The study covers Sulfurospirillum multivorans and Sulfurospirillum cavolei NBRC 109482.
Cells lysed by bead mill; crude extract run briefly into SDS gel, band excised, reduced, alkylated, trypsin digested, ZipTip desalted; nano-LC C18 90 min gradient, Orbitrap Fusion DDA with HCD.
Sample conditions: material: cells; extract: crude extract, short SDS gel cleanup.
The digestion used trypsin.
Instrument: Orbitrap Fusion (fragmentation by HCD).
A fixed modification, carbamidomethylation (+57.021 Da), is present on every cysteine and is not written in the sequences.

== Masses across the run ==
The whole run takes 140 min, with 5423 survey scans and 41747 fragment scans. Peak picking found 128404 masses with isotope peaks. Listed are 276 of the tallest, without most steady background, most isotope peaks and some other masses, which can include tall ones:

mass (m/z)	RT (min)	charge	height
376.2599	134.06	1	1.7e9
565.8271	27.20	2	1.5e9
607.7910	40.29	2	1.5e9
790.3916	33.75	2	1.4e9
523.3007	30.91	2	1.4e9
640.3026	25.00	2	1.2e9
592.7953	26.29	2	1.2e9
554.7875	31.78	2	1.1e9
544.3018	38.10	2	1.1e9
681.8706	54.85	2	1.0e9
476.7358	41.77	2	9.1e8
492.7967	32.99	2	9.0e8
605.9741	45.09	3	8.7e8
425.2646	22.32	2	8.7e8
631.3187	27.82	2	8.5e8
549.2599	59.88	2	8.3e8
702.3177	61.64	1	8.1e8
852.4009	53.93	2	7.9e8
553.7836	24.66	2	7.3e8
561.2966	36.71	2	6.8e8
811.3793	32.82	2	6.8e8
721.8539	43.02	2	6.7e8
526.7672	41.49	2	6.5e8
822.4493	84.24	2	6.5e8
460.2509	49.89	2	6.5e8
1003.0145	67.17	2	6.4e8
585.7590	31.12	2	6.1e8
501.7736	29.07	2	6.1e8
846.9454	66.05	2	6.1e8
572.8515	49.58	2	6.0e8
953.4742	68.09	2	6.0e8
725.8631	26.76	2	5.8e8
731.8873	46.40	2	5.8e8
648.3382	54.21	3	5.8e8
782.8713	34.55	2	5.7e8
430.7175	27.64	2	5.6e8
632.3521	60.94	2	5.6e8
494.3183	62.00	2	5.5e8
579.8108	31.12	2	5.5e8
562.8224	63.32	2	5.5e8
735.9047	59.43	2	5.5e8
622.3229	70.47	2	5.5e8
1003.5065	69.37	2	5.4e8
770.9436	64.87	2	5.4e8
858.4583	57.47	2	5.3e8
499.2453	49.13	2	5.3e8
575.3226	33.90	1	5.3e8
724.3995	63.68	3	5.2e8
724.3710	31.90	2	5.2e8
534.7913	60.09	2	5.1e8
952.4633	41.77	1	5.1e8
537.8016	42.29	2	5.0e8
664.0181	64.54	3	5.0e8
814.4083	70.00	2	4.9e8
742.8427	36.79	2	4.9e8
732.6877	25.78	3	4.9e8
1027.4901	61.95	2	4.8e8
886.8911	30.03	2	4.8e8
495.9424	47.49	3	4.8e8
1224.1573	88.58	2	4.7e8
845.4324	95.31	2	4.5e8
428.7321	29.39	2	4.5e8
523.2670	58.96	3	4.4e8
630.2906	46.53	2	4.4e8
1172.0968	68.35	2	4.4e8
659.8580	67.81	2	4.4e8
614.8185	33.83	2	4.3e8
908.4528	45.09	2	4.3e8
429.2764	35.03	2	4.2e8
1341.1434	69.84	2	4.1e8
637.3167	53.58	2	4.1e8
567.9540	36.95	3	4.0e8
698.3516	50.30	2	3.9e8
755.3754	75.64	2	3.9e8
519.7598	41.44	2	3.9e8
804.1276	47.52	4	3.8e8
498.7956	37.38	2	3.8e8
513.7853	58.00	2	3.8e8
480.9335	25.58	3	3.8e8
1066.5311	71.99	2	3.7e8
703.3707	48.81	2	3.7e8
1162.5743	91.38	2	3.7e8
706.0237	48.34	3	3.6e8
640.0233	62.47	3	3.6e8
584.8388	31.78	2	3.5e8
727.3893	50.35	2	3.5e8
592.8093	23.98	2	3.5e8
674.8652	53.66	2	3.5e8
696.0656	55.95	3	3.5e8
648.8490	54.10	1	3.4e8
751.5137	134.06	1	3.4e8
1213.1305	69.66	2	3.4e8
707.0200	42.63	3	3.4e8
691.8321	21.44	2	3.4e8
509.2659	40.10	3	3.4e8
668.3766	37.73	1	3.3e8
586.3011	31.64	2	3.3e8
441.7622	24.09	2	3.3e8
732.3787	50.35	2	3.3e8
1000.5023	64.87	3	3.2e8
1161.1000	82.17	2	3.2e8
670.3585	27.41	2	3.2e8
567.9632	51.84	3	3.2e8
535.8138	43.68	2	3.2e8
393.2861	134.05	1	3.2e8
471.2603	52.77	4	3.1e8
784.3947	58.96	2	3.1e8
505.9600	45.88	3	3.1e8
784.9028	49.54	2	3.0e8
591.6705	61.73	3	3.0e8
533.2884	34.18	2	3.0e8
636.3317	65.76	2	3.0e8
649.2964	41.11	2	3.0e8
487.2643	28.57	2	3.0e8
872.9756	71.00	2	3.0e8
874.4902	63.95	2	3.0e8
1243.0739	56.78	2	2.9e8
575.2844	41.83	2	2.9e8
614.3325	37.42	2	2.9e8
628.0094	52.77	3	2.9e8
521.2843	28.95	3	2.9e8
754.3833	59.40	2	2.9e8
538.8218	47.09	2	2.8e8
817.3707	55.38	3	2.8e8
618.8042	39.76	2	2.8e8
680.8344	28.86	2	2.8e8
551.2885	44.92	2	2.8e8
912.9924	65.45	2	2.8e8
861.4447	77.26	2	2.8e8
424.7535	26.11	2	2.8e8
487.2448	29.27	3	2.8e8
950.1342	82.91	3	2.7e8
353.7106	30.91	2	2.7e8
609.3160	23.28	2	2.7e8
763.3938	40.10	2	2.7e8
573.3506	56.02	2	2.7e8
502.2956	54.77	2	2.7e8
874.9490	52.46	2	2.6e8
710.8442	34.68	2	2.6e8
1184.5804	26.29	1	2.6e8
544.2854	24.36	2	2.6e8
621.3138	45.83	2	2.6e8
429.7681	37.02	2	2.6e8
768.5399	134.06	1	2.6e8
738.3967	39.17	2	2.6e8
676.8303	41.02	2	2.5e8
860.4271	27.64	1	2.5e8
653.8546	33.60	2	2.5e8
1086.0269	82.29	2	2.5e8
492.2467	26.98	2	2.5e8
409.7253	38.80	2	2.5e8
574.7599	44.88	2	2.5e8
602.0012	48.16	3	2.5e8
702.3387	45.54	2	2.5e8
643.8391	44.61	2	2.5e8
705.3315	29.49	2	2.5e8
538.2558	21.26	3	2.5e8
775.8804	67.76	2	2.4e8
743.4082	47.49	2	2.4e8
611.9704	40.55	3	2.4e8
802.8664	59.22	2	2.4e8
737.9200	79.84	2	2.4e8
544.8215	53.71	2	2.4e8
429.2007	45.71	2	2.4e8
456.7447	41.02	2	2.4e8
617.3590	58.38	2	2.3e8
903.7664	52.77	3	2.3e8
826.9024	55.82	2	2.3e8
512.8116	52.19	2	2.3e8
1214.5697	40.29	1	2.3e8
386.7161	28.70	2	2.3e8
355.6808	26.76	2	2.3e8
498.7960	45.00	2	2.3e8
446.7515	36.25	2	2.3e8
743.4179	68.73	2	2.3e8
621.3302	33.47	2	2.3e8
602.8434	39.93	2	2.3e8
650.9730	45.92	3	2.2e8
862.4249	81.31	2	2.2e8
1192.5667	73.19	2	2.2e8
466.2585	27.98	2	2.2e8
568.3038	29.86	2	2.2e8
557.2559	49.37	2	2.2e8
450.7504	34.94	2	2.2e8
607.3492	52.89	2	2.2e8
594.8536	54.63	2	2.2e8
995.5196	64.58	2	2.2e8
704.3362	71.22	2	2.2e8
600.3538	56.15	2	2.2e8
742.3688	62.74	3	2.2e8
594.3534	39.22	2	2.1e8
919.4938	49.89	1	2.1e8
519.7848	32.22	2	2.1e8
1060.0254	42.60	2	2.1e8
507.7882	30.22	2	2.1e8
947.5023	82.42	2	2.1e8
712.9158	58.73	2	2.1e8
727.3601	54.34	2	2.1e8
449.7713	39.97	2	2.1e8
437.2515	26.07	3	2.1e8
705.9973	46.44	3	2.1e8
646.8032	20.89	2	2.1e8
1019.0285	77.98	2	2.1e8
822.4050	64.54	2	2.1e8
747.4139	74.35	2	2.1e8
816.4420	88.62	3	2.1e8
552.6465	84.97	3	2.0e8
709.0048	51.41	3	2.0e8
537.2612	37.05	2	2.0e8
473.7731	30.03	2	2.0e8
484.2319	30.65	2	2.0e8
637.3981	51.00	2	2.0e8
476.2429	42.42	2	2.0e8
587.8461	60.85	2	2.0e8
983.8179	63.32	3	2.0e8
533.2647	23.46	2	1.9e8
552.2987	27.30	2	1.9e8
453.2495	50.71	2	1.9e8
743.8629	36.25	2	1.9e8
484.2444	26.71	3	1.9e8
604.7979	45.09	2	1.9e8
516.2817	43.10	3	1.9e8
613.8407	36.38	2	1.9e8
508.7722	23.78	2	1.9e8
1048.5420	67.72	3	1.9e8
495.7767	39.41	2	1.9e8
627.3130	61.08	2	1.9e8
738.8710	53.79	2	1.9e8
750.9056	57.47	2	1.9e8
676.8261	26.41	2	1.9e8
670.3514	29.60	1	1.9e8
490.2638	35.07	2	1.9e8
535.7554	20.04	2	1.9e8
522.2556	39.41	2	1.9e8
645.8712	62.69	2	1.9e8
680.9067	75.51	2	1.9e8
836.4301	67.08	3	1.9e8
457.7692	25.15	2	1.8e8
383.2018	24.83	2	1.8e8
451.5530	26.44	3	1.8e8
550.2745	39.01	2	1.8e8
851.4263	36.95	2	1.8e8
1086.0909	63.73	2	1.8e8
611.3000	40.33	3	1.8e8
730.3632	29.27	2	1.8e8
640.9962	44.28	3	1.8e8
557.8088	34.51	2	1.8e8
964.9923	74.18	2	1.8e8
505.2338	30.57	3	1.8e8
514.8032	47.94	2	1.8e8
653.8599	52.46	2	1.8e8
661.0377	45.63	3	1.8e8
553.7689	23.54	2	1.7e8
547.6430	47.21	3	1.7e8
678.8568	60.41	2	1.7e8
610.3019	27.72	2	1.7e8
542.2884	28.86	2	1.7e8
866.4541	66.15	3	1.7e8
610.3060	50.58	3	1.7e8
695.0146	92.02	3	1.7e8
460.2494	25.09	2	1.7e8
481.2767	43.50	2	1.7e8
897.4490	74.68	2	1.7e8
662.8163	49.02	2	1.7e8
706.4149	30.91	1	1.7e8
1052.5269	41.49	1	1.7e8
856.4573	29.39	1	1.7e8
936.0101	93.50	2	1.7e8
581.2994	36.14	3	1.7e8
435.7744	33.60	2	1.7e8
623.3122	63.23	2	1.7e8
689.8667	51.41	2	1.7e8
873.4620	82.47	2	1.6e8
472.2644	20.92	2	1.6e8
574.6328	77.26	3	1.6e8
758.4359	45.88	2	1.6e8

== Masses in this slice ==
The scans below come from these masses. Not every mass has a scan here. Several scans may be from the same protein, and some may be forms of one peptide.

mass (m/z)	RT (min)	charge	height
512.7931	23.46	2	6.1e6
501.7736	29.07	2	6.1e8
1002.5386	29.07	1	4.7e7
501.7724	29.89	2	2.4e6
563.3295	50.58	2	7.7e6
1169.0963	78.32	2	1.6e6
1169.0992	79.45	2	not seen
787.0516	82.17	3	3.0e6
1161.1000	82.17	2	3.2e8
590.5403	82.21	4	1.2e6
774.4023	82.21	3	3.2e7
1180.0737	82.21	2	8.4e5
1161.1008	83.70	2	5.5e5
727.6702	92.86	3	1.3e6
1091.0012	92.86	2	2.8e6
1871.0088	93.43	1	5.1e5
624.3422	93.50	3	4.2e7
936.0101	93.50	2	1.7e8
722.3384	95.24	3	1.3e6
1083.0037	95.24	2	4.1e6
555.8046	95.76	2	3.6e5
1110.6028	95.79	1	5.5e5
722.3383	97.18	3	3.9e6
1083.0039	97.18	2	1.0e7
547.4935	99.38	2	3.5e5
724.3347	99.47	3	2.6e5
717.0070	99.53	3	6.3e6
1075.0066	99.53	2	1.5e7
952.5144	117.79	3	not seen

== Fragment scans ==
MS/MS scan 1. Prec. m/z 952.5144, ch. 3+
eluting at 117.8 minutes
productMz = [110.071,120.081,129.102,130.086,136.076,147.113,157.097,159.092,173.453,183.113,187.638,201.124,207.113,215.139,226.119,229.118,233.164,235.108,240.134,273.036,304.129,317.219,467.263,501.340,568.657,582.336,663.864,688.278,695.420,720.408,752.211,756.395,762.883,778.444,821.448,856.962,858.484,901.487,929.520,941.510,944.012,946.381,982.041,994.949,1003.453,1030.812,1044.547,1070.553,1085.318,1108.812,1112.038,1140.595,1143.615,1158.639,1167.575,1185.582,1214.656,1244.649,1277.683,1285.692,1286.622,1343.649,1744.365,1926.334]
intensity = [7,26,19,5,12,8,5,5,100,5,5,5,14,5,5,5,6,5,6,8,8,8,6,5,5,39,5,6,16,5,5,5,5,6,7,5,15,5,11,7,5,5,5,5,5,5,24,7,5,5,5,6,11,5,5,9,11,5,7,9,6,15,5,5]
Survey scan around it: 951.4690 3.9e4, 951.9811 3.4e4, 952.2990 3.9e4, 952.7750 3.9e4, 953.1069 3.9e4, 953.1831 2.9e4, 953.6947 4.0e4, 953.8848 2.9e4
Proposed peptides:
1. VGTVGAWGQ[+0.9840]KILDLMAAVDAYIPNPVR [50%]
2. VGTVGAWGQKILDLMAAVDAYIPNPVR selected as M+1 [35%]
The 1 Da shift has two readings: isotope or deamidation.
Explained peaks for the leading candidate: {"y5+": 582.336, "y6+": 695.420, "y7+": 858.484, "y8+": 929.520, "y9+": 1044.547, "y10+": 1143.615, "y11+": 1214.656, "y12+": 1285.692, "b2+": 157.097, "b17++": 856.962, "b3-H2O+": 240.134, "b6-H2O+": 467.263, "a2+": 129.102, "Imm-Y": 136.076, "Imm-W": 159.092}

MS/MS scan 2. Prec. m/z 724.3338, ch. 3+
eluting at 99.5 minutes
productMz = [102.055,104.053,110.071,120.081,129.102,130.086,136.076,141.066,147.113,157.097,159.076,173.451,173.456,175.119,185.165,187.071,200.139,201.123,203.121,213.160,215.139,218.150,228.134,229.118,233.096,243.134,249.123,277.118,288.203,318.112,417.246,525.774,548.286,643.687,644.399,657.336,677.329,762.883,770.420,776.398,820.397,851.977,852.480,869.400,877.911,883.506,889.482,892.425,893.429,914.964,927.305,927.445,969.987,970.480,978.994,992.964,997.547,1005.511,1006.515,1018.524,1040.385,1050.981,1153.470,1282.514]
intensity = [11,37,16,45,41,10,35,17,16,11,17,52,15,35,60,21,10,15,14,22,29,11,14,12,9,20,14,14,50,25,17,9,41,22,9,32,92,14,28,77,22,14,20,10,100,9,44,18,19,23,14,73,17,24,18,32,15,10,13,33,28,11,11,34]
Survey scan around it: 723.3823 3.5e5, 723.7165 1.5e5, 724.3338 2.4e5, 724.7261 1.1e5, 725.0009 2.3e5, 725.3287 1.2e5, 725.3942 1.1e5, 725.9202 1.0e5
Proposed peptides:
1. ADMVDDEELLELVEMEIR, carrying a sodium ion in place of a proton (+21.982 Da) at an undetermined site [90%]
Explained peaks: {"y1+": 175.119, "y2+": 288.203, "y3+": 417.246, "y4+": 548.286, "y5+": 677.329, "y6+": 776.398, "y7+": 889.482, "y8+": 1018.524, "y12++": 762.883, "y13++": 820.397, "y14++": 877.911, "y15++": 927.445, "y16++": 992.964, "b2+": 187.071, "b3+": 318.112, "b8+": 927.305, "b9+": 1040.385, "b10+": 1153.470, "b11+": 1282.514, "y14-NH3++": 869.400, "a2+": 159.076, "internal LV-CO": 185.165, "internal VE-CO": 201.123, "internal LV": 213.160, "internal EL-CO": 215.139, "internal VE": 229.118, "internal EL": 243.134, "Imm-E": 102.055, "Imm-M": 104.053}

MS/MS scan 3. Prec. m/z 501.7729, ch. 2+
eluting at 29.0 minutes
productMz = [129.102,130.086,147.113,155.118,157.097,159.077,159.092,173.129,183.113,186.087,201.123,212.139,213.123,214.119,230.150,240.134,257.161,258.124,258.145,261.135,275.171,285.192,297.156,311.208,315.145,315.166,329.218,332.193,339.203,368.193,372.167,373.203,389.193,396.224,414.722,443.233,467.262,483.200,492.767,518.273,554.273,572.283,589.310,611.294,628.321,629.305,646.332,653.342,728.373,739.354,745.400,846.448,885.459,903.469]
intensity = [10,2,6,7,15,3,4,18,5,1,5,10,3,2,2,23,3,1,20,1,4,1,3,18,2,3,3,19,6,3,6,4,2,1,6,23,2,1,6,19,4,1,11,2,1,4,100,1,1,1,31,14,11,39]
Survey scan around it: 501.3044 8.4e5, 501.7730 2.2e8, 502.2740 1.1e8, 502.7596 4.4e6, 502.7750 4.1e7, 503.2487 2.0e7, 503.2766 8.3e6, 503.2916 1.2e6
Proposed peptides:
1. VGTVGAWGQK [99%]
Explained peaks: {"y1+": 147.113, "y2+": 275.171, "y3+": 332.193, "y4+": 518.273, "y5+": 589.310, "y6+": 646.332, "y7+": 745.400, "y7++": 373.203, "y8+": 846.448, "y9+": 903.469, "b2+": 157.097, "b3+": 258.145, "b8+": 728.373, "y1-NH3+": 130.086, "y2-H2O+": 257.161, "y3-NH3+": 315.166, "y5-NH3+": 572.283, "y6-NH3+": 629.305, "y8-H2O++": 414.722, "y9-H2O+": 885.459, "y9-H2O++": 443.233, "b3-H2O+": 240.134, "b4-H2O+": 339.203, "b5-H2O+": 396.224, "b6-H2O+": 467.262, "b7-H2O+": 653.342, "a2+": 129.102, "a3+": 230.150, "parent-H2O++": 492.767, "internal GT": 159.077, "internal TV-CO": 173.129, "internal TV-H2O": 183.113, "internal GQ": 186.087, "internal TV": 201.123, "internal AW": 258.124, "internal GAW": 315.145, "internal WGQ": 372.167, "Imm-W": 159.092}

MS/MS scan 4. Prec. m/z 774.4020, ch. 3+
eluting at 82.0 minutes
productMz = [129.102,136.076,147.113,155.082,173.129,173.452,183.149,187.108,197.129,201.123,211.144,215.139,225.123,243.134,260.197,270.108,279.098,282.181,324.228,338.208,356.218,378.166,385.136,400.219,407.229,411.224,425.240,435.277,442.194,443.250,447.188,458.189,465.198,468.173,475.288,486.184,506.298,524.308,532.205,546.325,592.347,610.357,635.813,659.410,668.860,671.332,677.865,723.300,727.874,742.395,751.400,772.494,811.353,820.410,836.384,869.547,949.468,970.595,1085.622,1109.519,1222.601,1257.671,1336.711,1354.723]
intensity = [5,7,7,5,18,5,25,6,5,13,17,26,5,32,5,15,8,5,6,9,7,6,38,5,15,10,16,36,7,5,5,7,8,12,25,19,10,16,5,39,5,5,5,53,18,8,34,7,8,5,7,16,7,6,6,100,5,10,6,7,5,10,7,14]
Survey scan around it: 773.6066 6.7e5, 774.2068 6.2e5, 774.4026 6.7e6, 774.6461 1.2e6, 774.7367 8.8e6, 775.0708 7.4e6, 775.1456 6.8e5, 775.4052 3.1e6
Proposed peptides:
1. ELLSVYDFPGDDTPIIAGSALK [99%]
Explained peaks: {"y1+": 147.113, "y2+": 260.197, "y5+": 475.288, "y6+": 546.325, "y7+": 659.410, "y8+": 772.494, "y9+": 869.547, "y9++": 435.277, "y10+": 970.595, "y11+": 1085.622, "y13+": 1257.671, "y14+": 1354.723, "y14++": 677.865, "y15++": 751.400, "b2+": 243.134, "b3+": 356.218, "b4+": 443.250, "b7+": 820.410, "y1-H2O+": 129.102, "y4-NH3++": 201.123, "y14-H2O+": 1336.711, "y14-H2O++": 668.860, "y15-H2O++": 742.395, "b2-H2O+": 225.123, "b3-H2O+": 338.208, "b4-H2O+": 425.240, "b5-H2O+": 524.308, "b8-H2O+": 949.468, "a2+": 215.139, "internal PG": 155.082, "internal PI-CO": 183.149, "internal SV": 187.108, "internal PI": 211.144, "internal PGD": 270.108, "internal YD": 279.098, "internal PII": 324.228, "internal VYD": 378.166, "internal PGDD": 385.136, "internal SVYD": 465.198, "internal PGDDT": 486.184, "Imm-Y": 136.076}

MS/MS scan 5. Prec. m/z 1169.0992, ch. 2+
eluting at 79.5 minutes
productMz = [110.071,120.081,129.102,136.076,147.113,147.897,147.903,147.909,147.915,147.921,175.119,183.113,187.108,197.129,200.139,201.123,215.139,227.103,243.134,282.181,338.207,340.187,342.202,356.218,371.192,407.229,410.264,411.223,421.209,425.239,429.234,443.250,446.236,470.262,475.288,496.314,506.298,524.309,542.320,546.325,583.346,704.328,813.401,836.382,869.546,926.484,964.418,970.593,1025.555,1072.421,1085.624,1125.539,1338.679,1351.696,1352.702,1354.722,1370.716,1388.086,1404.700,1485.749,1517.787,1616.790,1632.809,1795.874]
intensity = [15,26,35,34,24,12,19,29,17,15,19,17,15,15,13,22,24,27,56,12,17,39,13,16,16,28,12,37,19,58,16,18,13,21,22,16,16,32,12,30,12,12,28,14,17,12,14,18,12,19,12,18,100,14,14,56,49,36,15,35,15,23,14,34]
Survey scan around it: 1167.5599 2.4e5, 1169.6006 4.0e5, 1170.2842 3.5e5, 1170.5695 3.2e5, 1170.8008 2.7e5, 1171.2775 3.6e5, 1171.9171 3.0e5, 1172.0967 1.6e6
Against scan 4, this peptide measures about 16.00 Da heavier. Shared peaks include that scan's b3+, b4+, y1+, y5+, y6+, y9+, y10+ and y11+. Moved by the same mass: that scan's y14+ to 1370.716.
Proposed peptides:
1. ELLSVYDFP[+15.9949]GDDTPIIAGSALK [70%]
Explained peaks: {"y1+": 147.113, "y5+": 475.288, "y6+": 546.325, "y9+": 869.546, "y10+": 970.593, "y11+": 1085.624, "y14+": 1370.716, "y15+": 1517.787, "y16+": 1632.809, "y17+": 1795.874, "b2+": 243.134, "b3+": 356.218, "b4+": 443.250, "b5+": 542.320, "y1-H2O+": 129.102, "y14-H2O+": 1352.702, "b3-H2O+": 338.207, "b4-H2O+": 425.239, "b5-H2O+": 524.309, "a2+": 215.139, "Imm-F": 120.081, "Imm-Y": 136.076}

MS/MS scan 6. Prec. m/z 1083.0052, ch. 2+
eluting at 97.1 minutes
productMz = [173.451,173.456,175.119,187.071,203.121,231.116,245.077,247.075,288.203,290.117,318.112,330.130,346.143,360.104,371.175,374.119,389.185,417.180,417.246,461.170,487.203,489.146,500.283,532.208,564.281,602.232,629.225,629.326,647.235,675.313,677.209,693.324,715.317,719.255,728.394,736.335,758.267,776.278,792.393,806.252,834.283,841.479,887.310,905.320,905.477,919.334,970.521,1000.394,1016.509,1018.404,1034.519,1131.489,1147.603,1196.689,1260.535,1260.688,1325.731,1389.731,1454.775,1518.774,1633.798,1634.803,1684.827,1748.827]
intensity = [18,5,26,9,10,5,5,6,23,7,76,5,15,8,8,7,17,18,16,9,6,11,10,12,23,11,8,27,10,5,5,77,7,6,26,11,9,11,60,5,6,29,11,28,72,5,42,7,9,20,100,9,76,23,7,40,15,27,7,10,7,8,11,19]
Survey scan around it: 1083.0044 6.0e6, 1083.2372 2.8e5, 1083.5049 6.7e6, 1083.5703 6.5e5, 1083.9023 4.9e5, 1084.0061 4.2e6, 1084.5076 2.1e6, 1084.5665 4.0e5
Against scan 2, this peptide measures about 5.98 Da lighter. Recurring here: scan 2's b2+, b3+, y1+, y2+ and y3+.
Proposed peptides:
1. ADMVDDEELLELVEM[+15.9949]EIR [99%]
Explained peaks: {"y1+": 175.119, "y2+": 288.203, "y3+": 417.246, "y4+": 564.281, "y5+": 693.324, "y6+": 792.393, "y7+": 905.477, "y8+": 1034.519, "y9+": 1147.603, "y10+": 1260.688, "y11+": 1389.731, "y12+": 1518.774, "y13+": 1633.798, "y14+": 1748.827, "b2+": 187.071, "b3+": 318.112, "b4+": 417.180, "b5+": 532.208, "b6+": 647.235, "b7+": 776.278, "b8+": 905.320, "b9+": 1018.404, "b10+": 1131.489, "b11+": 1260.535, "y4-CH4SO+": 500.283, "y5-CH4SO+": 629.326, "y5-H2O+": 675.313, "y6-CH4SO+": 728.394, "y7-CH4SO+": 841.479, "y8-CH4SO+": 970.521, "y8-H2O+": 1016.509, "y10-CH4SO+": 1196.689, "y11-CH4SO+": 1325.731, "y12-CH4SO+": 1454.775, "y14-CH4SO+": 1684.827, "b6-H2O+": 629.225, "b7-H2O+": 758.267, "b8-H2O+": 887.310, "b9-H2O+": 1000.394, "a3+": 290.117, "a4+": 389.185, "internal MV-CO": 203.121, "internal MV": 231.116, "internal DE": 245.077, "internal DM": 247.075, "internal VDD": 330.130, "internal DMV": 346.143, "internal DDE": 360.104, "internal DEE": 374.119, "internal DMVD": 461.170, "internal DEEL": 487.203, "internal DDEE": 489.146, "y13+ 13C": 1634.803}

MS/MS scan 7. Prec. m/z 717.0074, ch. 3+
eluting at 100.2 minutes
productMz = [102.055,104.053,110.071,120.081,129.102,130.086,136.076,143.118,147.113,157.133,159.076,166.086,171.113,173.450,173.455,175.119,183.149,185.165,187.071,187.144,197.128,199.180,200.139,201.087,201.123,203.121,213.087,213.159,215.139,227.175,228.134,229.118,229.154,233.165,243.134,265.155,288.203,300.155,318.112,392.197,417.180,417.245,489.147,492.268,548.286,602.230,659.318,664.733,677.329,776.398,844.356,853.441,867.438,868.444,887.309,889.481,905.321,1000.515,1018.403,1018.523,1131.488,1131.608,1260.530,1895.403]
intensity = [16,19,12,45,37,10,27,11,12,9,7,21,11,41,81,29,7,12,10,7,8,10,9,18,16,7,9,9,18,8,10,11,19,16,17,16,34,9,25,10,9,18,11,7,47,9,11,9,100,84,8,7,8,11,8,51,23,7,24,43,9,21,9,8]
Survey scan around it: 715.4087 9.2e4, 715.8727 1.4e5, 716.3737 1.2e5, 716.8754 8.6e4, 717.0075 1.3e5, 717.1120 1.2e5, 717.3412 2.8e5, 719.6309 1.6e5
Against scan 6, this peptide measures about 16.00 Da lighter. Recurring here: that scan's b4+, b8+, b9+, b10+, b11+, y1+, y2+ and y3+. Shifted by that mass: scan 6's y4+ to 548.286, y5+ to 677.329, y6+ to 776.398, y7+ to 889.481, y8+ to 1018.523.
Proposed peptides:
1. ADMVDDEELLELVEMEIR [99%]
Explained peaks: {"y1+": 175.119, "y2+": 288.203, "y3+": 417.245, "y4+": 548.286, "y5+": 677.329, "y6+": 776.398, "y7+": 889.481, "y8+": 1018.523, "y9+": 1131.608, "b2+": 187.071, "b3+": 318.112, "b4+": 417.180, "b8+": 905.321, "b9+": 1018.403, "b10+": 1131.488, "b11+": 1260.530, "y5-H2O+": 659.318, "y8-H2O+": 1000.515, "b8-H2O+": 887.309, "a2+": 159.076, "internal LV-CO": 185.165, "internal LL-CO": 199.180, "internal VE-CO": 201.123, "internal LV": 213.159, "internal EL-CO": 215.139, "internal LL": 227.175, "internal VE": 229.118, "internal EL": 243.134, "internal DDEE": 489.147, "Imm-E": 102.055, "Imm-M": 104.053}

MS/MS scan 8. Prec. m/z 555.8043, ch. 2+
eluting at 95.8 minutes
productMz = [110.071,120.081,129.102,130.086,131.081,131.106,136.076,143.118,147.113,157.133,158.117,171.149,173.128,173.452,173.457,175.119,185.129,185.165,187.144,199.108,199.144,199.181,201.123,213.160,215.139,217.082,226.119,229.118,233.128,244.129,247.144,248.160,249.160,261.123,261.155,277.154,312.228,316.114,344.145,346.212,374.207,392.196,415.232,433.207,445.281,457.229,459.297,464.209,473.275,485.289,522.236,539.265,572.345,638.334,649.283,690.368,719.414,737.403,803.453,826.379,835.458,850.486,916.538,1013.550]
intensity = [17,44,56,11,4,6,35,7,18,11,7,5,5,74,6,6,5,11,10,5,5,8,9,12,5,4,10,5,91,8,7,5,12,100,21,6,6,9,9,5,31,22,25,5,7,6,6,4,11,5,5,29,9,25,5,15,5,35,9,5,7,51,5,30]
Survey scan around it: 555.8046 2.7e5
Proposed peptides:
1. PYIVVFMNK [99%]
Explained peaks: {"y1+": 147.113, "y2+": 261.155, "y3+": 392.196, "y4+": 539.265, "y5+": 638.334, "y6+": 737.403, "y7+": 850.486, "y8+": 1013.550, "b2+": 261.123, "b3+": 374.207, "b4+": 473.275, "b5+": 572.345, "b6+": 719.414, "y1-H2O+": 129.102, "y1-NH3+": 130.086, "y2-NH3+": 244.129, "y4-NH3+": 522.236, "a2+": 233.128, "a3+": 346.212, "a4+": 445.281, "internal VV-CO": 171.149, "internal IV-CO": 185.165, "internal VV": 199.144, "internal IV": 213.160, "internal VF": 247.144, "internal YI-CO": 249.160, "internal YI": 277.154, "internal IVV": 312.228, "internal IVVF": 459.297, "Imm-F": 120.081, "Imm-Y": 136.076}

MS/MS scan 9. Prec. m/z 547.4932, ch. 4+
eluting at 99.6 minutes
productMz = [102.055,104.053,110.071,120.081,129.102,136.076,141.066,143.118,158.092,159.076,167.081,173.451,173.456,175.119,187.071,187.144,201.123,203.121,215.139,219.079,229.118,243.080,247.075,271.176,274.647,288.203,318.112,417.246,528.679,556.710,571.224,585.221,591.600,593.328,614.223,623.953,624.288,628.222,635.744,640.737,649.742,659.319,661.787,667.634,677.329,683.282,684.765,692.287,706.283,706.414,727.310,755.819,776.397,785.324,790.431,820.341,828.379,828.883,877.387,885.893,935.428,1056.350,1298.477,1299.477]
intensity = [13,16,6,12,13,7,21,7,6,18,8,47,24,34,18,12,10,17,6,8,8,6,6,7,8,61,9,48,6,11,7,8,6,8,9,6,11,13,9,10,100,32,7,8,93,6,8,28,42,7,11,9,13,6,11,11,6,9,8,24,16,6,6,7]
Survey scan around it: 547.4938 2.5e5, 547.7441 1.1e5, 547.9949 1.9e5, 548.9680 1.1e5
Against scan 7, the neutral mass is about 37.94 Da heavier. The peaks in common include that scan's b2+, b3+, y1+, y2+, y3+, y5+ and y6+. Shifted by that mass: scan 7's b9+ to 1056.350, b11+ to 1298.477.
Proposed peptides:
1. ADMVDDEELLELVEMEIR + a calcium ion in place of two protons (+37.947 Da) (site open) [90%]
Explained peaks: {"y1+": 175.119, "y2+": 288.203, "y3+": 417.246, "y4++": 274.647, "y5+": 677.329, "y6+": 776.397, "y13++": 828.379, "y14++": 885.893, "y15++": 935.428, "b2+": 187.071, "b3+": 318.112, "b9+": 1056.350, "b11+": 1298.477, "y1-NH3+": 158.092, "y2-NH3+": 271.176, "y5-H2O+": 659.319, "y14-NH3++": 877.387, "a2+": 159.076, "internal VE-CO": 201.123, "internal DM-CO": 219.079, "internal VE": 229.118, "internal DM": 247.075, "Imm-E": 102.055, "Imm-M": 104.053, "y13++ 13C": 828.883, "b11+ 13C": 1299.477}

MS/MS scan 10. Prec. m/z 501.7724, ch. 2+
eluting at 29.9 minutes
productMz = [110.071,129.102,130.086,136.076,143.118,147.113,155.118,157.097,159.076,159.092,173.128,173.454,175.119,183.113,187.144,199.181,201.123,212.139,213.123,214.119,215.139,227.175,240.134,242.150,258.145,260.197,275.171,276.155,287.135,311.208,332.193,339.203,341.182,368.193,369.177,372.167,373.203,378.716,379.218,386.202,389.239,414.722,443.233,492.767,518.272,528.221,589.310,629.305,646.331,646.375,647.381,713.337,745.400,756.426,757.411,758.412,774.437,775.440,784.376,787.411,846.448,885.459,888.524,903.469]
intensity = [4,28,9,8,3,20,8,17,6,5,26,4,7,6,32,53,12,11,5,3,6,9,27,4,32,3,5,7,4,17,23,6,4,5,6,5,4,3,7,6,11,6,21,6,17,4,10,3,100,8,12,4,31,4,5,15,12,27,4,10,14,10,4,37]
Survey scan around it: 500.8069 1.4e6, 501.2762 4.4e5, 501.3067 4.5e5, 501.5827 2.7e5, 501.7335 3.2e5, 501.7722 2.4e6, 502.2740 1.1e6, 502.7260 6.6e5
Same precursor as scan 3. Recurring here: that scan's y3+, y4+, y5+, y6+, y7+, y7++, y8+ and y9+.
Proposed peptides:
1. VGTVGAWGQK [99%]
Explained peaks: {"y1+": 147.113, "y2+": 275.171, "y3+": 332.193, "y4+": 518.272, "y5+": 589.310, "y6+": 646.331, "y7+": 745.400, "y7++": 373.203, "y8+": 846.448, "y9+": 903.469, "b2+": 157.097, "b3+": 258.145, "y1-NH3+": 130.086, "y6-NH3+": 629.305, "y8-H2O++": 414.722, "y9-H2O+": 885.459, "y9-H2O++": 443.233, "b3-H2O+": 240.134, "b4-H2O+": 339.203, "a2+": 129.102, "parent-H2O++": 492.767, "internal GT": 159.076, "internal TV-CO": 173.128, "internal TV-H2O": 183.113, "internal TV": 201.123, "internal WGQ": 372.167, "Imm-W": 159.092}

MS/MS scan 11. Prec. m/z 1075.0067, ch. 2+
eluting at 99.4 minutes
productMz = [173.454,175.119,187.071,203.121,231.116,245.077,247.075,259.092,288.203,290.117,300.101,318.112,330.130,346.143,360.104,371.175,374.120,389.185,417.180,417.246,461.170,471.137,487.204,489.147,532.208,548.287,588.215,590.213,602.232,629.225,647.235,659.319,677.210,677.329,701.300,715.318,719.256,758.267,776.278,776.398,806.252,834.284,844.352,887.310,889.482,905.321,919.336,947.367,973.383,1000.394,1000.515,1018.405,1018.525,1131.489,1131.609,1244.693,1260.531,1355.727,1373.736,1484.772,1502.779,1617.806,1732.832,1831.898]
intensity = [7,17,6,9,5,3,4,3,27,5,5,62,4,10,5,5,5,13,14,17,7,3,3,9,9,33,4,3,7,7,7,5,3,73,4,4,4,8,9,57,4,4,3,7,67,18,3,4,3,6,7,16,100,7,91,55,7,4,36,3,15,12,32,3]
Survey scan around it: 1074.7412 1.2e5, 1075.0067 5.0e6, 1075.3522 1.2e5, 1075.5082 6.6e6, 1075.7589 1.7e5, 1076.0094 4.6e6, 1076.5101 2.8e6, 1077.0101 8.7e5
The same neutral mass as scan 7, at another charge. Recurring here: that scan's y2+, y3+, y4+, y5+, y6+, y7+, y8+ and y9+.
Proposed peptides:
1. ADMVDDEELLELVEMEIR [99%]
Explained peaks: {"y1+": 175.119, "y2+": 288.203, "y3+": 417.246, "y4+": 548.287, "y5+": 677.329, "y6+": 776.398, "y7+": 889.482, "y8+": 1018.525, "y9+": 1131.609, "y10+": 1244.693, "y11+": 1373.736, "y12+": 1502.779, "y13+": 1617.806, "y14+": 1732.832, "y15+": 1831.898, "b2+": 187.071, "b3+": 318.112, "b4+": 417.180, "b5+": 532.208, "b6+": 647.235, "b7+": 776.278, "b8+": 905.321, "b9+": 1018.405, "b10+": 1131.489, "b11+": 1260.531, "y5-H2O+": 659.319, "y8-H2O+": 1000.515, "y11-H2O+": 1355.727, "y12-H2O+": 1484.772, "b3-H2O+": 300.101, "b6-H2O+": 629.225, "b7-H2O+": 758.267, "b8-H2O+": 887.310, "b9-H2O+": 1000.394, "a3+": 290.117, "a4+": 389.185, "internal MV-CO": 203.121, "internal MV": 231.116, "internal DE": 245.077, "internal DM": 247.075, "internal EE": 259.092, "internal VDD": 330.130, "internal DMV": 346.143, "internal DDE": 360.104, "internal DEE": 374.120, "internal DMVD": 461.170, "internal DEEL": 487.204, "internal DDEE": 489.147}

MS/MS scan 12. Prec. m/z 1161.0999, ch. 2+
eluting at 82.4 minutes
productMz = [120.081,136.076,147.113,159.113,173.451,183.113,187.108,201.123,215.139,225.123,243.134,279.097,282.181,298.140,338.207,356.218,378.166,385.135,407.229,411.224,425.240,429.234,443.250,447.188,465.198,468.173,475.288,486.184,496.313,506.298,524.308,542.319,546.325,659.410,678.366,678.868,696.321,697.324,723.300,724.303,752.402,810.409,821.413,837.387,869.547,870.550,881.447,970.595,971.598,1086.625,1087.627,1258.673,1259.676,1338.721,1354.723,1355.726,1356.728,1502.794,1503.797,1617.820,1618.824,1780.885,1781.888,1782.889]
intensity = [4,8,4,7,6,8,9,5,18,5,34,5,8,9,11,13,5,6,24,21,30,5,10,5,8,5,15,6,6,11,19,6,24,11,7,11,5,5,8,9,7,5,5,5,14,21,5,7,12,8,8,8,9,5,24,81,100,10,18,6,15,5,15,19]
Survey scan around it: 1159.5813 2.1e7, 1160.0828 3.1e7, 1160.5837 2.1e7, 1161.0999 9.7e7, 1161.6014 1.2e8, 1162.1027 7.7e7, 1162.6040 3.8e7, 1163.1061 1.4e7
Same neutral mass as scan 4, at another charge and at about the same time. Recurring here: that scan's b4+, y1+, y5+, y6+, y7+, y9+, y10+ and y14+.
Proposed peptides:
1. ELLSVYDFPGDDTPIIAGSALK [99%]
Explained peaks: {"y1+": 147.113, "y5+": 475.288, "y6+": 546.325, "y7+": 659.410, "y9+": 869.547, "y10+": 970.595, "y14+": 1354.723, "b2+": 243.134, "b3+": 356.218, "b4+": 443.250, "b5+": 542.319, "y17-H2O++": 881.447, "b2-H2O+": 225.123, "b3-H2O+": 338.207, "b4-H2O+": 425.240, "b5-H2O+": 524.308, "a2+": 215.139, "internal VYD": 378.166, "internal PGDD": 385.135, "internal SVYD": 465.198, "internal PGDDT": 486.184, "Imm-F": 120.081, "Imm-Y": 136.076}

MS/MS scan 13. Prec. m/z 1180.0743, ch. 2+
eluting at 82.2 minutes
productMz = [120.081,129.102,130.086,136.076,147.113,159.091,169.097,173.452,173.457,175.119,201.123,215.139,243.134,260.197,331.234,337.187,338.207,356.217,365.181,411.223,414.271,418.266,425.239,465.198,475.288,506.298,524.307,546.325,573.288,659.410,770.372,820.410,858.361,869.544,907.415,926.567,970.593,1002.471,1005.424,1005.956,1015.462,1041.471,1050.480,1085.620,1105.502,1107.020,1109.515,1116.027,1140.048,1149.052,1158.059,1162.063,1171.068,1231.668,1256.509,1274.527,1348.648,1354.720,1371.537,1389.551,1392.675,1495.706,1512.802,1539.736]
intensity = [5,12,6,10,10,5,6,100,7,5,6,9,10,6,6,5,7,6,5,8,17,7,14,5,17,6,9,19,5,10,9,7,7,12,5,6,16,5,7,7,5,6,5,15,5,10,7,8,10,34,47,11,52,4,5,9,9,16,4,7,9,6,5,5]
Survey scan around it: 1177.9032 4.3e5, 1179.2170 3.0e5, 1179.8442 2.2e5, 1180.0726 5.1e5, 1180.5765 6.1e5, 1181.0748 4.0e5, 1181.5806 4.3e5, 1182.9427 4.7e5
Proposed peptides: unassigned

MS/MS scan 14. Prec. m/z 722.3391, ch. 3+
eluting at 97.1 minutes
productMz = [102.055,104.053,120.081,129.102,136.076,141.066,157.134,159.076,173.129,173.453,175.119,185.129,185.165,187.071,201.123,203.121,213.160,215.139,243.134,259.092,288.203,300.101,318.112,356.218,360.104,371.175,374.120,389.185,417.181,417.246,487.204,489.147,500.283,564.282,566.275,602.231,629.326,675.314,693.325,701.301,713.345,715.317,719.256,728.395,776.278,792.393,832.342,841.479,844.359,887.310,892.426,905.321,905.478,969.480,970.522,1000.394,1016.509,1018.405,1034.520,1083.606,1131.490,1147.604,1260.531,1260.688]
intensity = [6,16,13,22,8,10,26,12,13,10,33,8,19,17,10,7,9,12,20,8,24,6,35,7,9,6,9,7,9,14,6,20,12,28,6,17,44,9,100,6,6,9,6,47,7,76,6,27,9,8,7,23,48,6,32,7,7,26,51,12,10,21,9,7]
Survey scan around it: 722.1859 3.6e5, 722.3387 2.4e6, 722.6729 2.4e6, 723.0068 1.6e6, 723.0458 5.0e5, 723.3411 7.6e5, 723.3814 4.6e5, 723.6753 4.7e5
Same neutral mass as scan 6, in a different charge state and at about the same time. The peaks in common include scan 6's y3+, y4+, y5+, y6+, y7+, y8+, y9+ and y10+.
Proposed peptides:
1. ADMVDDEELLELVEM[+15.9949]EIR [99%]
Explained peaks: {"y1+": 175.119, "y2+": 288.203, "y3+": 417.246, "y4+": 564.282, "y5+": 693.325, "y6+": 792.393, "y7+": 905.478, "y8+": 1034.520, "y9+": 1147.604, "y10+": 1260.688, "b2+": 187.071, "b3+": 318.112, "b4+": 417.181, "b7+": 776.278, "b8+": 905.321, "b9+": 1018.405, "b10+": 1131.490, "b11+": 1260.531, "y4-CH4SO+": 500.283, "y5-CH4SO+": 629.326, "y5-H2O+": 675.314, "y6-CH4SO+": 728.395, "y7-CH4SO+": 841.479, "y8-CH4SO+": 970.522, "y8-H2O+": 1016.509, "y9-CH4SO+": 1083.606, "b3-H2O+": 300.101, "b8-H2O+": 887.310, "b9-H2O+": 1000.394, "a2+": 159.076, "a4+": 389.185, "internal LV-CO": 185.165, "internal LV": 213.160, "internal EL-CO": 215.139, "internal EL": 243.134, "internal EE": 259.092, "internal ELL": 356.218, "internal DDE": 360.104, "internal DEE": 374.120, "internal DEEL": 487.204, "internal DDEE": 489.147, "Imm-E": 102.055, "Imm-M": 104.053}

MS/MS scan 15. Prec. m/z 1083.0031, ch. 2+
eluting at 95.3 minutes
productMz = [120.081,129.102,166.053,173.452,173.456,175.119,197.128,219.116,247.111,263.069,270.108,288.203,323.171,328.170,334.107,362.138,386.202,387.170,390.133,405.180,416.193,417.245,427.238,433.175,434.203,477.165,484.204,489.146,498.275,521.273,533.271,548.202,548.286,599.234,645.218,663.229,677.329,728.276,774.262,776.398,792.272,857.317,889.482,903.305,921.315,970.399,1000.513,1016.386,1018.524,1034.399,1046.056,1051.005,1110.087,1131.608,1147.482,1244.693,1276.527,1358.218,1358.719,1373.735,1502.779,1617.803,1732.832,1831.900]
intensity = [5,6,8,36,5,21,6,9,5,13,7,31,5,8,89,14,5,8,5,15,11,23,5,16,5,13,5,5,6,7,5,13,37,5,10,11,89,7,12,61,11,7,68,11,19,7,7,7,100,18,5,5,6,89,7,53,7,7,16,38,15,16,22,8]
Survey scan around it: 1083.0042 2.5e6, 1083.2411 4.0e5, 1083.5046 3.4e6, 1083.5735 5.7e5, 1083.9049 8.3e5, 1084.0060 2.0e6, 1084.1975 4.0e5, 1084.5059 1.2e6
The same neutral mass as scan 14, at another charge, but 2 min earlier. A modification may sit on another residue here, which would move the fragments between the two sites. The peaks in common include scan 14's y1+, y2+ and y3+.
Proposed peptides:
1. ADM[+15.9949]VDDEELLELVEMEIR [99%]
Explained peaks: {"y1+": 175.119, "y2+": 288.203, "y3+": 417.245, "y4+": 548.286, "y5+": 677.329, "y6+": 776.398, "y7+": 889.482, "y8+": 1018.524, "y9+": 1131.608, "y10+": 1244.693, "y11+": 1373.735, "y12+": 1502.779, "y13+": 1617.803, "y14+": 1732.832, "y15+": 1831.900, "b3+": 334.107, "b4+": 433.175, "b5+": 548.202, "b6+": 663.229, "b7+": 792.272, "b8+": 921.315, "b9+": 1034.399, "b10+": 1147.482, "b11+": 1276.527, "y8-H2O+": 1000.513, "b3-CH4SO+": 270.108, "b5-CH4SO+": 484.204, "b6-CH4SO+": 599.234, "b6-H2O+": 645.218, "b7-CH4SO+": 728.276, "b7-H2O+": 774.262, "b8-CH4SO+": 857.317, "b8-H2O+": 903.305, "b9-CH4SO+": 970.399, "b9-H2O+": 1016.386, "a4+": 405.180, "parent-CH4SO++": 1051.005, "internal M[+15.9949]V-CO": 219.116, "internal M[+15.9949]V": 247.111, "internal DM[+15.9949]": 263.069, "internal DM[+15.9949]V": 362.138, "internal EME": 390.133, "internal DM[+15.9949]VD": 477.165, "internal DDEE": 489.146}

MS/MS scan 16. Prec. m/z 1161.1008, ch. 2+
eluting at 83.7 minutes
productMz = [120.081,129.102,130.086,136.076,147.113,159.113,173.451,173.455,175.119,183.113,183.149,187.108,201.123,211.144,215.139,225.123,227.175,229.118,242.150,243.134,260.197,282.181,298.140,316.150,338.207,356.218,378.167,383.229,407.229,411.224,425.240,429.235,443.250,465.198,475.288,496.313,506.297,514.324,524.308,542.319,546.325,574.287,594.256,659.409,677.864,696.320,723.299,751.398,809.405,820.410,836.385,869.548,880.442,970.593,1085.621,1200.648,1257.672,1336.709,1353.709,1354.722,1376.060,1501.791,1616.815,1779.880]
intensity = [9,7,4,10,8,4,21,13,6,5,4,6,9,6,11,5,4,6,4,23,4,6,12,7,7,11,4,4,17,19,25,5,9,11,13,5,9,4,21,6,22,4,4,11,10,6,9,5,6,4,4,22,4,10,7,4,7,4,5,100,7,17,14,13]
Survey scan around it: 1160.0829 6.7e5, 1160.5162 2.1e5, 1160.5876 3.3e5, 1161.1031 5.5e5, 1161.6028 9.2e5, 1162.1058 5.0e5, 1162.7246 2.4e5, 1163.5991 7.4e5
Same precursor as scan 12. Recurring here: that scan's b5+, y1+, y5+, y6+, y7+, y9+, y10+ and y14+.
Proposed peptides:
1. ELLSVYDFPGDDTPIIAGSALK [99%]
Explained peaks: {"y1+": 147.113, "y2+": 260.197, "y5+": 475.288, "y6+": 546.325, "y7+": 659.409, "y9+": 869.548, "y10+": 970.593, "y11+": 1085.621, "y12+": 1200.648, "y13+": 1257.672, "y14+": 1354.722, "y14++": 677.864, "y15+": 1501.791, "y15++": 751.398, "y16+": 1616.815, "y17+": 1779.880, "b2+": 243.134, "b3+": 356.218, "b4+": 443.250, "b5+": 542.319, "b7+": 820.410, "y1-H2O+": 129.102, "y1-NH3+": 130.086, "y14-H2O+": 1336.709, "b2-H2O+": 225.123, "b3-H2O+": 338.207, "b4-H2O+": 425.240, "b5-H2O+": 524.308, "a2+": 215.139, "a5+": 514.324, "internal SV-CO": 159.113, "internal LS-H2O": 183.113, "internal PI-CO": 183.149, "internal SV": 187.108, "internal LS": 201.123, "internal PI": 211.144, "internal LL": 227.175, "internal IAG": 242.150, "internal VYD": 378.167, "internal SVYD": 465.198, "Imm-F": 120.081, "Imm-Y": 136.076}

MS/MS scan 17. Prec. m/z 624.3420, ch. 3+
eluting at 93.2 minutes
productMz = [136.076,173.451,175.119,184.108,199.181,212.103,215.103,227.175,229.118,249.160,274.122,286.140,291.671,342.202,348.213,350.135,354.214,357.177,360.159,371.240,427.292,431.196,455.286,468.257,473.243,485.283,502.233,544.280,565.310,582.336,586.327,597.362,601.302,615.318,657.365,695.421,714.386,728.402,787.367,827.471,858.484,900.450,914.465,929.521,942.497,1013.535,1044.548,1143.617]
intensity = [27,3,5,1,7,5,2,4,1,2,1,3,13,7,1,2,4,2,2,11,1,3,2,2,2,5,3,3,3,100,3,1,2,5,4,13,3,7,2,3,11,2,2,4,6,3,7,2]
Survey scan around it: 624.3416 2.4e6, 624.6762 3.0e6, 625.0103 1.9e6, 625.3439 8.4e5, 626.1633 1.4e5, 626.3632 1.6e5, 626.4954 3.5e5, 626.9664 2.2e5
Proposed peptides:
1. ILDLMAAVDAYIPNPVR [99%]
Explained peaks: {"y1+": 175.119, "y3+": 371.240, "y4+": 485.283, "y5+": 582.336, "y5++": 291.671, "y6+": 695.421, "y6++": 348.213, "y7+": 858.484, "y8+": 929.521, "y9+": 1044.548, "y10+": 1143.617, "b2+": 227.175, "b3+": 342.202, "b4+": 455.286, "b5+": 586.327, "b6+": 657.365, "b7+": 728.402, "b8+": 827.471, "b9+": 942.497, "b10+": 1013.535, "y3-NH3+": 354.214, "y4-NH3+": 468.257, "y5-NH3+": 565.310, "a2+": 199.181, "a4+": 427.292, "internal PN-CO": 184.108, "internal PN": 212.103, "internal VD": 215.103, "internal LD": 229.118, "internal MAA": 274.122, "internal AVD": 286.140, "internal DAY": 350.135, "internal AAVD": 357.177, "internal DLM": 360.159, "internal DLMA": 431.196, "internal LDLM": 473.243, "Imm-Y": 136.076}

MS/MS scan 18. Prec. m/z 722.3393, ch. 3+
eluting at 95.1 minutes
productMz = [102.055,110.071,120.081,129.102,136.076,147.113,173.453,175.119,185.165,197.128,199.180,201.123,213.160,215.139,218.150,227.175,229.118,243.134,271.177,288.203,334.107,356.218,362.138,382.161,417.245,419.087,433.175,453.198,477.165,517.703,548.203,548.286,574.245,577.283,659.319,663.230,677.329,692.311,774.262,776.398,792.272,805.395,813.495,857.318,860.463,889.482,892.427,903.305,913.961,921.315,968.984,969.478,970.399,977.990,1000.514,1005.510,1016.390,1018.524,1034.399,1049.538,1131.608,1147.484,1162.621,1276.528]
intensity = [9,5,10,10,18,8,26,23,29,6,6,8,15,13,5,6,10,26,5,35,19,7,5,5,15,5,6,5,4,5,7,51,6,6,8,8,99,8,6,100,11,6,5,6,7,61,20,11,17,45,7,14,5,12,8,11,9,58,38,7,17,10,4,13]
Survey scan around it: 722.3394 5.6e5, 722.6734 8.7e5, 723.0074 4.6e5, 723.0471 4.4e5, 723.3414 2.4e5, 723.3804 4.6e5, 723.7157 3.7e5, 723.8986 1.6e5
The same neutral mass as scan 6, in a different charge state, but 2 min earlier. A modification may sit on another residue here, which would move the fragments between the two sites. Recurring here: that scan's y1+, y2+ and y3+.
Proposed peptides:
1. ADM[+15.9949]VDDEELLELVEMEIR [99%]
Explained peaks: {"y1+": 175.119, "y2+": 288.203, "y3+": 417.245, "y4+": 548.286, "y5+": 677.329, "y6+": 776.398, "y7+": 889.482, "y8+": 1018.524, "y9+": 1131.608, "b3+": 334.107, "b4+": 433.175, "b5+": 548.203, "b6+": 663.230, "b7+": 792.272, "b8+": 921.315, "b9+": 1034.399, "b10+": 1147.484, "b11+": 1276.528, "y2-NH3+": 271.177, "y5-H2O+": 659.319, "y8-H2O+": 1000.514, "b7-H2O+": 774.262, "b8-CH4SO+": 857.318, "b8-H2O+": 903.305, "b9-CH4SO+": 970.399, "b9-H2O+": 1016.390, "internal LL-CO": 199.180, "internal VE-CO": 201.123, "internal EL-CO": 215.139, "internal LL": 227.175, "internal VE": 229.118, "internal EL": 243.134, "internal ELL": 356.218, "internal DM[+15.9949]V": 362.138, "internal DM[+15.9949]VD": 477.165, "Imm-E": 102.055}
Likely also present: LVQAEVSHANILSIDTEEAK, charge 3, m/z 723.05; its peaks: y1+ 147.113, b2+ 213.160, y2+ 218.150, y5+ 577.283, y6+ 692.311, y7+ 805.395, y8+ 892.427, y9+ 1005.510, b10+ 1049.538, b11+ 1162.621

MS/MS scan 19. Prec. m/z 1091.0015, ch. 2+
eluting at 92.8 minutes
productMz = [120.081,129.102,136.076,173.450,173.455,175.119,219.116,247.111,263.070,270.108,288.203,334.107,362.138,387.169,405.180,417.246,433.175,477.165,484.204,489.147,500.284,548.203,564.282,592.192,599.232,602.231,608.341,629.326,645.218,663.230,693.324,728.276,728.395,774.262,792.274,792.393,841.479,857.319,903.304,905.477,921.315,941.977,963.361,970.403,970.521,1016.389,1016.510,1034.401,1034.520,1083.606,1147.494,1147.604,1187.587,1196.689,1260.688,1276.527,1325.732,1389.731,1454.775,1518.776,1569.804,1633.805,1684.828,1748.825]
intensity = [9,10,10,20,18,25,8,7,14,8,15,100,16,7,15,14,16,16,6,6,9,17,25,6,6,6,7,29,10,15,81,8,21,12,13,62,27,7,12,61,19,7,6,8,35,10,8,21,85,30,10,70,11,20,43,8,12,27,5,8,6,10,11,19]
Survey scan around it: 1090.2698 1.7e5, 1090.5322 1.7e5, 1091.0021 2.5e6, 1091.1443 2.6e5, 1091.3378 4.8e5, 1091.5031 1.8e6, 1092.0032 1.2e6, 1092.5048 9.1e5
Relative to scan 18, this peptide measures about 15.99 Da heavier. The peaks in common include that scan's b7+, b8+, b9+, b10+, b11+, y1+, y2+ and y3+. Moved by the same mass: scan 18's y4+ to 564.282, y5+ to 693.324, y6+ to 792.393, y7+ to 905.477, y8+ to 1034.520.
Proposed peptides:
1. ADM[+15.9949]VDDEELLELVEM[+15.9949]EIR [99%]
Explained peaks: {"y1+": 175.119, "y2+": 288.203, "y3+": 417.246, "y4+": 564.282, "y5+": 693.324, "y6+": 792.393, "y7+": 905.477, "y8+": 1034.520, "y9+": 1147.604, "y10+": 1260.688, "y11+": 1389.731, "y12+": 1518.776, "y13+": 1633.805, "y14+": 1748.825, "b3+": 334.107, "b4+": 433.175, "b5+": 548.203, "b6+": 663.230, "b7+": 792.274, "b8+": 921.315, "b9+": 1034.401, "b10+": 1147.494, "b11+": 1276.527, "y4-CH4SO+": 500.284, "y5-CH4SO+": 629.326, "y6-CH4SO+": 728.395, "y7-CH4SO+": 841.479, "y8-CH4SO+": 970.521, "y8-H2O+": 1016.510, "y9-CH4SO+": 1083.606, "y10-CH4SO+": 1196.689, "y11-CH4SO+": 1325.732, "y12-CH4SO+": 1454.775, "y13-CH4SO+": 1569.804, "y14-CH4SO+": 1684.828, "b3-CH4SO+": 270.108, "b5-CH4SO+": 484.204, "b6-CH4SO+": 599.232, "b6-H2O+": 645.218, "b7-CH4SO+": 728.276, "b7-H2O+": 774.262, "b8-CH4SO+": 857.319, "b8-H2O+": 903.304, "b9-CH4SO+": 970.403, "b9-H2O+": 1016.389, "a4+": 405.180, "internal M[+15.9949]V-CO": 219.116, "internal M[+15.9949]V": 247.111, "internal DM[+15.9949]": 263.070, "internal DM[+15.9949]V": 362.138, "internal DM[+15.9949]VD": 477.165, "internal DDEE": 489.147}

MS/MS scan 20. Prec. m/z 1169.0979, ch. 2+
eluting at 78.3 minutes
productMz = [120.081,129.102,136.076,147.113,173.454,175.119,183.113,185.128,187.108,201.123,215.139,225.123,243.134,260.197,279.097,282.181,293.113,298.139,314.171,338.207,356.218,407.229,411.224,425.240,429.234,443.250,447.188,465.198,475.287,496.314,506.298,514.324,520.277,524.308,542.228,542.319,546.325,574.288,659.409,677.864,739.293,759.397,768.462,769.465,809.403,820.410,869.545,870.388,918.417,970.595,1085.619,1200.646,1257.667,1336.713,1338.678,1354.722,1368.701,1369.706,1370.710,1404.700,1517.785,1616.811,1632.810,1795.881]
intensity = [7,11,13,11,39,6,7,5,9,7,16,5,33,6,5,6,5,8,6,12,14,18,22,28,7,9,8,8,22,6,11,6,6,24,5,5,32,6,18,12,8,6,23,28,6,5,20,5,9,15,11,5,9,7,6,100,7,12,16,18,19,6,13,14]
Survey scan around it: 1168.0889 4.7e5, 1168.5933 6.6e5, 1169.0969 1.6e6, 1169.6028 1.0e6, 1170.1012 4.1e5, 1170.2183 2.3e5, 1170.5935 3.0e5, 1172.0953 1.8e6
Proposed peptides: unassigned

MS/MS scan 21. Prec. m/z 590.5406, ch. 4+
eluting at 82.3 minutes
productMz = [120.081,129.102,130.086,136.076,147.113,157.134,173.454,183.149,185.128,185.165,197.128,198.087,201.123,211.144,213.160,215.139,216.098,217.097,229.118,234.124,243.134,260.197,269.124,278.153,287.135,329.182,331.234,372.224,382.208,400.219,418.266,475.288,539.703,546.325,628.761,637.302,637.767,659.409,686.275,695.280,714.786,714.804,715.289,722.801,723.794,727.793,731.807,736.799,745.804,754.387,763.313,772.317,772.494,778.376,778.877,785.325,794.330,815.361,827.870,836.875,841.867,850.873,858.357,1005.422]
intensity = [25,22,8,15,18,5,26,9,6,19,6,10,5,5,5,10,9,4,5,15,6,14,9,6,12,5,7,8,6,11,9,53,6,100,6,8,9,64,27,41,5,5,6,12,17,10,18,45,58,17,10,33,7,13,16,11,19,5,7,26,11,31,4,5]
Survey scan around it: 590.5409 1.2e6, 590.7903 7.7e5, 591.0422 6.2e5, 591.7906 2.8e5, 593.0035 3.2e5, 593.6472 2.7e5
Compared with scan 16, this peptide measures about 37.95 Da heavier. The peaks in common include that scan's b2+, y1+, y2+, y5+, y6+ and y7+. Moved by the same mass: scan 16's b7+ to 858.357.
Proposed peptides:
1. ELLSVYDFPGDDTPIIAGSALK with a calcium ion in place of two protons (+37.947 Da) (unlocalised) [90%]
Explained peaks: {"y1+": 147.113, "y2+": 260.197, "y3+": 331.234, "y4+": 418.266, "y5+": 475.288, "y6+": 546.325, "y7+": 659.409, "y8+": 772.494, "b2+": 243.134, "b7+": 858.357, "b8+": 1005.422, "y1-H2O+": 129.102, "y1-NH3+": 130.086, "y4-NH3++": 201.123, "a2+": 215.139, "internal AGS-H2O": 198.087, "internal AGS": 216.098, "internal AGSA": 287.135, "internal IAGS": 329.182, "Imm-F": 120.081, "Imm-Y": 136.076}

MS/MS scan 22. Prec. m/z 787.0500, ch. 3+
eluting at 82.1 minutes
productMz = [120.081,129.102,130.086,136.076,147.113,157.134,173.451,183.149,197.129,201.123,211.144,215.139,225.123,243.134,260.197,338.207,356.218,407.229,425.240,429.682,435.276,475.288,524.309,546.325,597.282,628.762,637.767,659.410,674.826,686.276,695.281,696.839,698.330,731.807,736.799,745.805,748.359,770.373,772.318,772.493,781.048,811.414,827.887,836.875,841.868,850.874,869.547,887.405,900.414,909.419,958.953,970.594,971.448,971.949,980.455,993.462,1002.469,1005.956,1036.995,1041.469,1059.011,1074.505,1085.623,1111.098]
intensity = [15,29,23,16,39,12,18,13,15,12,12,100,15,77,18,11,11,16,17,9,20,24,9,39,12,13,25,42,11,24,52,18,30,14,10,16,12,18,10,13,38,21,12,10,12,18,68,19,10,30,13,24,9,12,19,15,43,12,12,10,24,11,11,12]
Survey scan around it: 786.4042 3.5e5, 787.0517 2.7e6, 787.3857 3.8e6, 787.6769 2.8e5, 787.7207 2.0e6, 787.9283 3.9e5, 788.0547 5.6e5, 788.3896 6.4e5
The same neutral mass and time as scan 21, whose b2+, y2+, y5+, y6+, y7+ and y8+ are here too. So it is probably the same peptide, although on its own this scan gives no match.
Proposed peptides: unknown

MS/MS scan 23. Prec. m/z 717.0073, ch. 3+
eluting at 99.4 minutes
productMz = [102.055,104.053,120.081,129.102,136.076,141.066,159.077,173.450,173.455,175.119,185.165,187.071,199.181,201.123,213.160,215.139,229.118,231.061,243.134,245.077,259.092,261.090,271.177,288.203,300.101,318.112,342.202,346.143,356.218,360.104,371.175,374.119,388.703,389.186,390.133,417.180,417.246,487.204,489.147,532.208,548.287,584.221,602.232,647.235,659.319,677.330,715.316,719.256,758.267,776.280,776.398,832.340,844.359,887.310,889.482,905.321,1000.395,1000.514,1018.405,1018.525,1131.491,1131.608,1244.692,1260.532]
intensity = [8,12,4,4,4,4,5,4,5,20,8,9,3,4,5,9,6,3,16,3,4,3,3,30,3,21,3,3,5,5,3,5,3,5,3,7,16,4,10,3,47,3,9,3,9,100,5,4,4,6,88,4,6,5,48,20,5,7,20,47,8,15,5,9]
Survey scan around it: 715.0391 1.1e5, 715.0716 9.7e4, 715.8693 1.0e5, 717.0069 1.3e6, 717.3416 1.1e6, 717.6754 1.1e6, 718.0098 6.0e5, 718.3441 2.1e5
The same precursor as scan 7. Shared peaks include that scan's y2+, y3+, y4+, y5+, y6+, y7+, y8+ and y9+.
Proposed peptides:
1. ADMVDDEELLELVEMEIR [99%]
Explained peaks: {"y1+": 175.119, "y2+": 288.203, "y3+": 417.246, "y4+": 548.287, "y5+": 677.330, "y6+": 776.398, "y6++": 388.703, "y7+": 889.482, "y8+": 1018.525, "y9+": 1131.608, "y10+": 1244.692, "b2+": 187.071, "b3+": 318.112, "b4+": 417.180, "b5+": 532.208, "b6+": 647.235, "b7+": 776.280, "b8+": 905.321, "b9+": 1018.405, "b10+": 1131.491, "b11+": 1260.532, "y2-NH3+": 271.177, "y5-H2O+": 659.319, "y8-H2O+": 1000.514, "b3-H2O+": 300.101, "b7-H2O+": 758.267, "b8-H2O+": 887.310, "b9-H2O+": 1000.395, "a2+": 159.077, "a4+": 389.186, "internal LV-CO": 185.165, "internal VE-CO": 201.123, "internal LV": 213.160, "internal EL-CO": 215.139, "internal VE": 229.118, "internal DD": 231.061, "internal EL": 243.134, "internal DE": 245.077, "internal EE": 259.092, "internal EM": 261.090, "internal ELV": 342.202, "internal DMV": 346.143, "internal ELL": 356.218, "internal DDE": 360.104, "internal DEE": 374.119, "internal EME": 390.133, "internal DEEL": 487.204, "internal DDEE": 489.147, "Imm-E": 102.055, "Imm-M": 104.053}

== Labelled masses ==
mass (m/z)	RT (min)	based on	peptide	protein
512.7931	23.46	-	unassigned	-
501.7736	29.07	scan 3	VGTVGAWGQK	tuf
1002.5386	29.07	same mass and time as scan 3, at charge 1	VGTVGAWGQK	tuf
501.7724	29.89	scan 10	VGTVGAWGQK	tuf
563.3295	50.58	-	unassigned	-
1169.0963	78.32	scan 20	unassigned	-
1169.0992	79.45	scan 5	ELLSVYDFP[+15.9949]GDDTPIIAGSALK (uncertain)	tuf, if the peptide is right
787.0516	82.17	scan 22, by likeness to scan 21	ELLSVYDFPGDDTPIIAGSALK plus a calcium ion in place of two protons (+37.947 Da), site not determined	tuf
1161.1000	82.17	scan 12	ELLSVYDFPGDDTPIIAGSALK	tuf
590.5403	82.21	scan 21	ELLSVYDFPGDDTPIIAGSALK, carrying a calcium ion in place of two protons (+37.947 Da) at an undetermined site	tuf
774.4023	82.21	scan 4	ELLSVYDFPGDDTPIIAGSALK	tuf
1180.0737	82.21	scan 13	unassigned	-
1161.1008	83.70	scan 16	ELLSVYDFPGDDTPIIAGSALK	tuf
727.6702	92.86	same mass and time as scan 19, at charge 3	ADM[+15.9949]VDDEELLELVEM[+15.9949]EIR	tuf
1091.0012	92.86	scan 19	ADM[+15.9949]VDDEELLELVEM[+15.9949]EIR	tuf
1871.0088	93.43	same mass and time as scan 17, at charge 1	ILDLMAAVDAYIPNPVR	tuf
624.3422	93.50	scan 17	ILDLMAAVDAYIPNPVR	tuf
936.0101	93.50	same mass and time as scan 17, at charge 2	ILDLMAAVDAYIPNPVR	tuf
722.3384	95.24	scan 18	ADM[+15.9949]VDDEELLELVEMEIR	tuf
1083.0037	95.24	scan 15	ADM[+15.9949]VDDEELLELVEMEIR	tuf
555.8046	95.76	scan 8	PYIVVFMNK	tuf
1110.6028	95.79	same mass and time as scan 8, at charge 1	PYIVVFMNK	tuf
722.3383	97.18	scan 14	ADMVDDEELLELVEM[+15.9949]EIR	tuf
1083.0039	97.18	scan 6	ADMVDDEELLELVEM[+15.9949]EIR	tuf
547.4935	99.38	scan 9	ADMVDDEELLELVEMEIR plus a calcium ion in place of two protons (+37.947 Da), site not determined	tuf
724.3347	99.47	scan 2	ADMVDDEELLELVEMEIR plus a sodium ion in place of a proton (+21.982 Da), site not determined	tuf
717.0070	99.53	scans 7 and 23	ADMVDDEELLELVEMEIR	tuf
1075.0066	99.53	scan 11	ADMVDDEELLELVEMEIR	tuf
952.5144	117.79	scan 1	VGTVGAWGQ[+0.9840]KILDLMAAVDAYIPNPVR (uncertain)	tuf

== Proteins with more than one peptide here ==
- Scans 1, 2, 3, 4, 6, 7, 8, 9, 10, 11, 12, 14, 15, 16, 17, 18, 19, 21 and 23: 6 peptides of Elongation factor Tu (tuf, A0AA86DX87). These scans cover residues 129-177 and 184-210 of its 399 residues. Scan 5 may belong here too.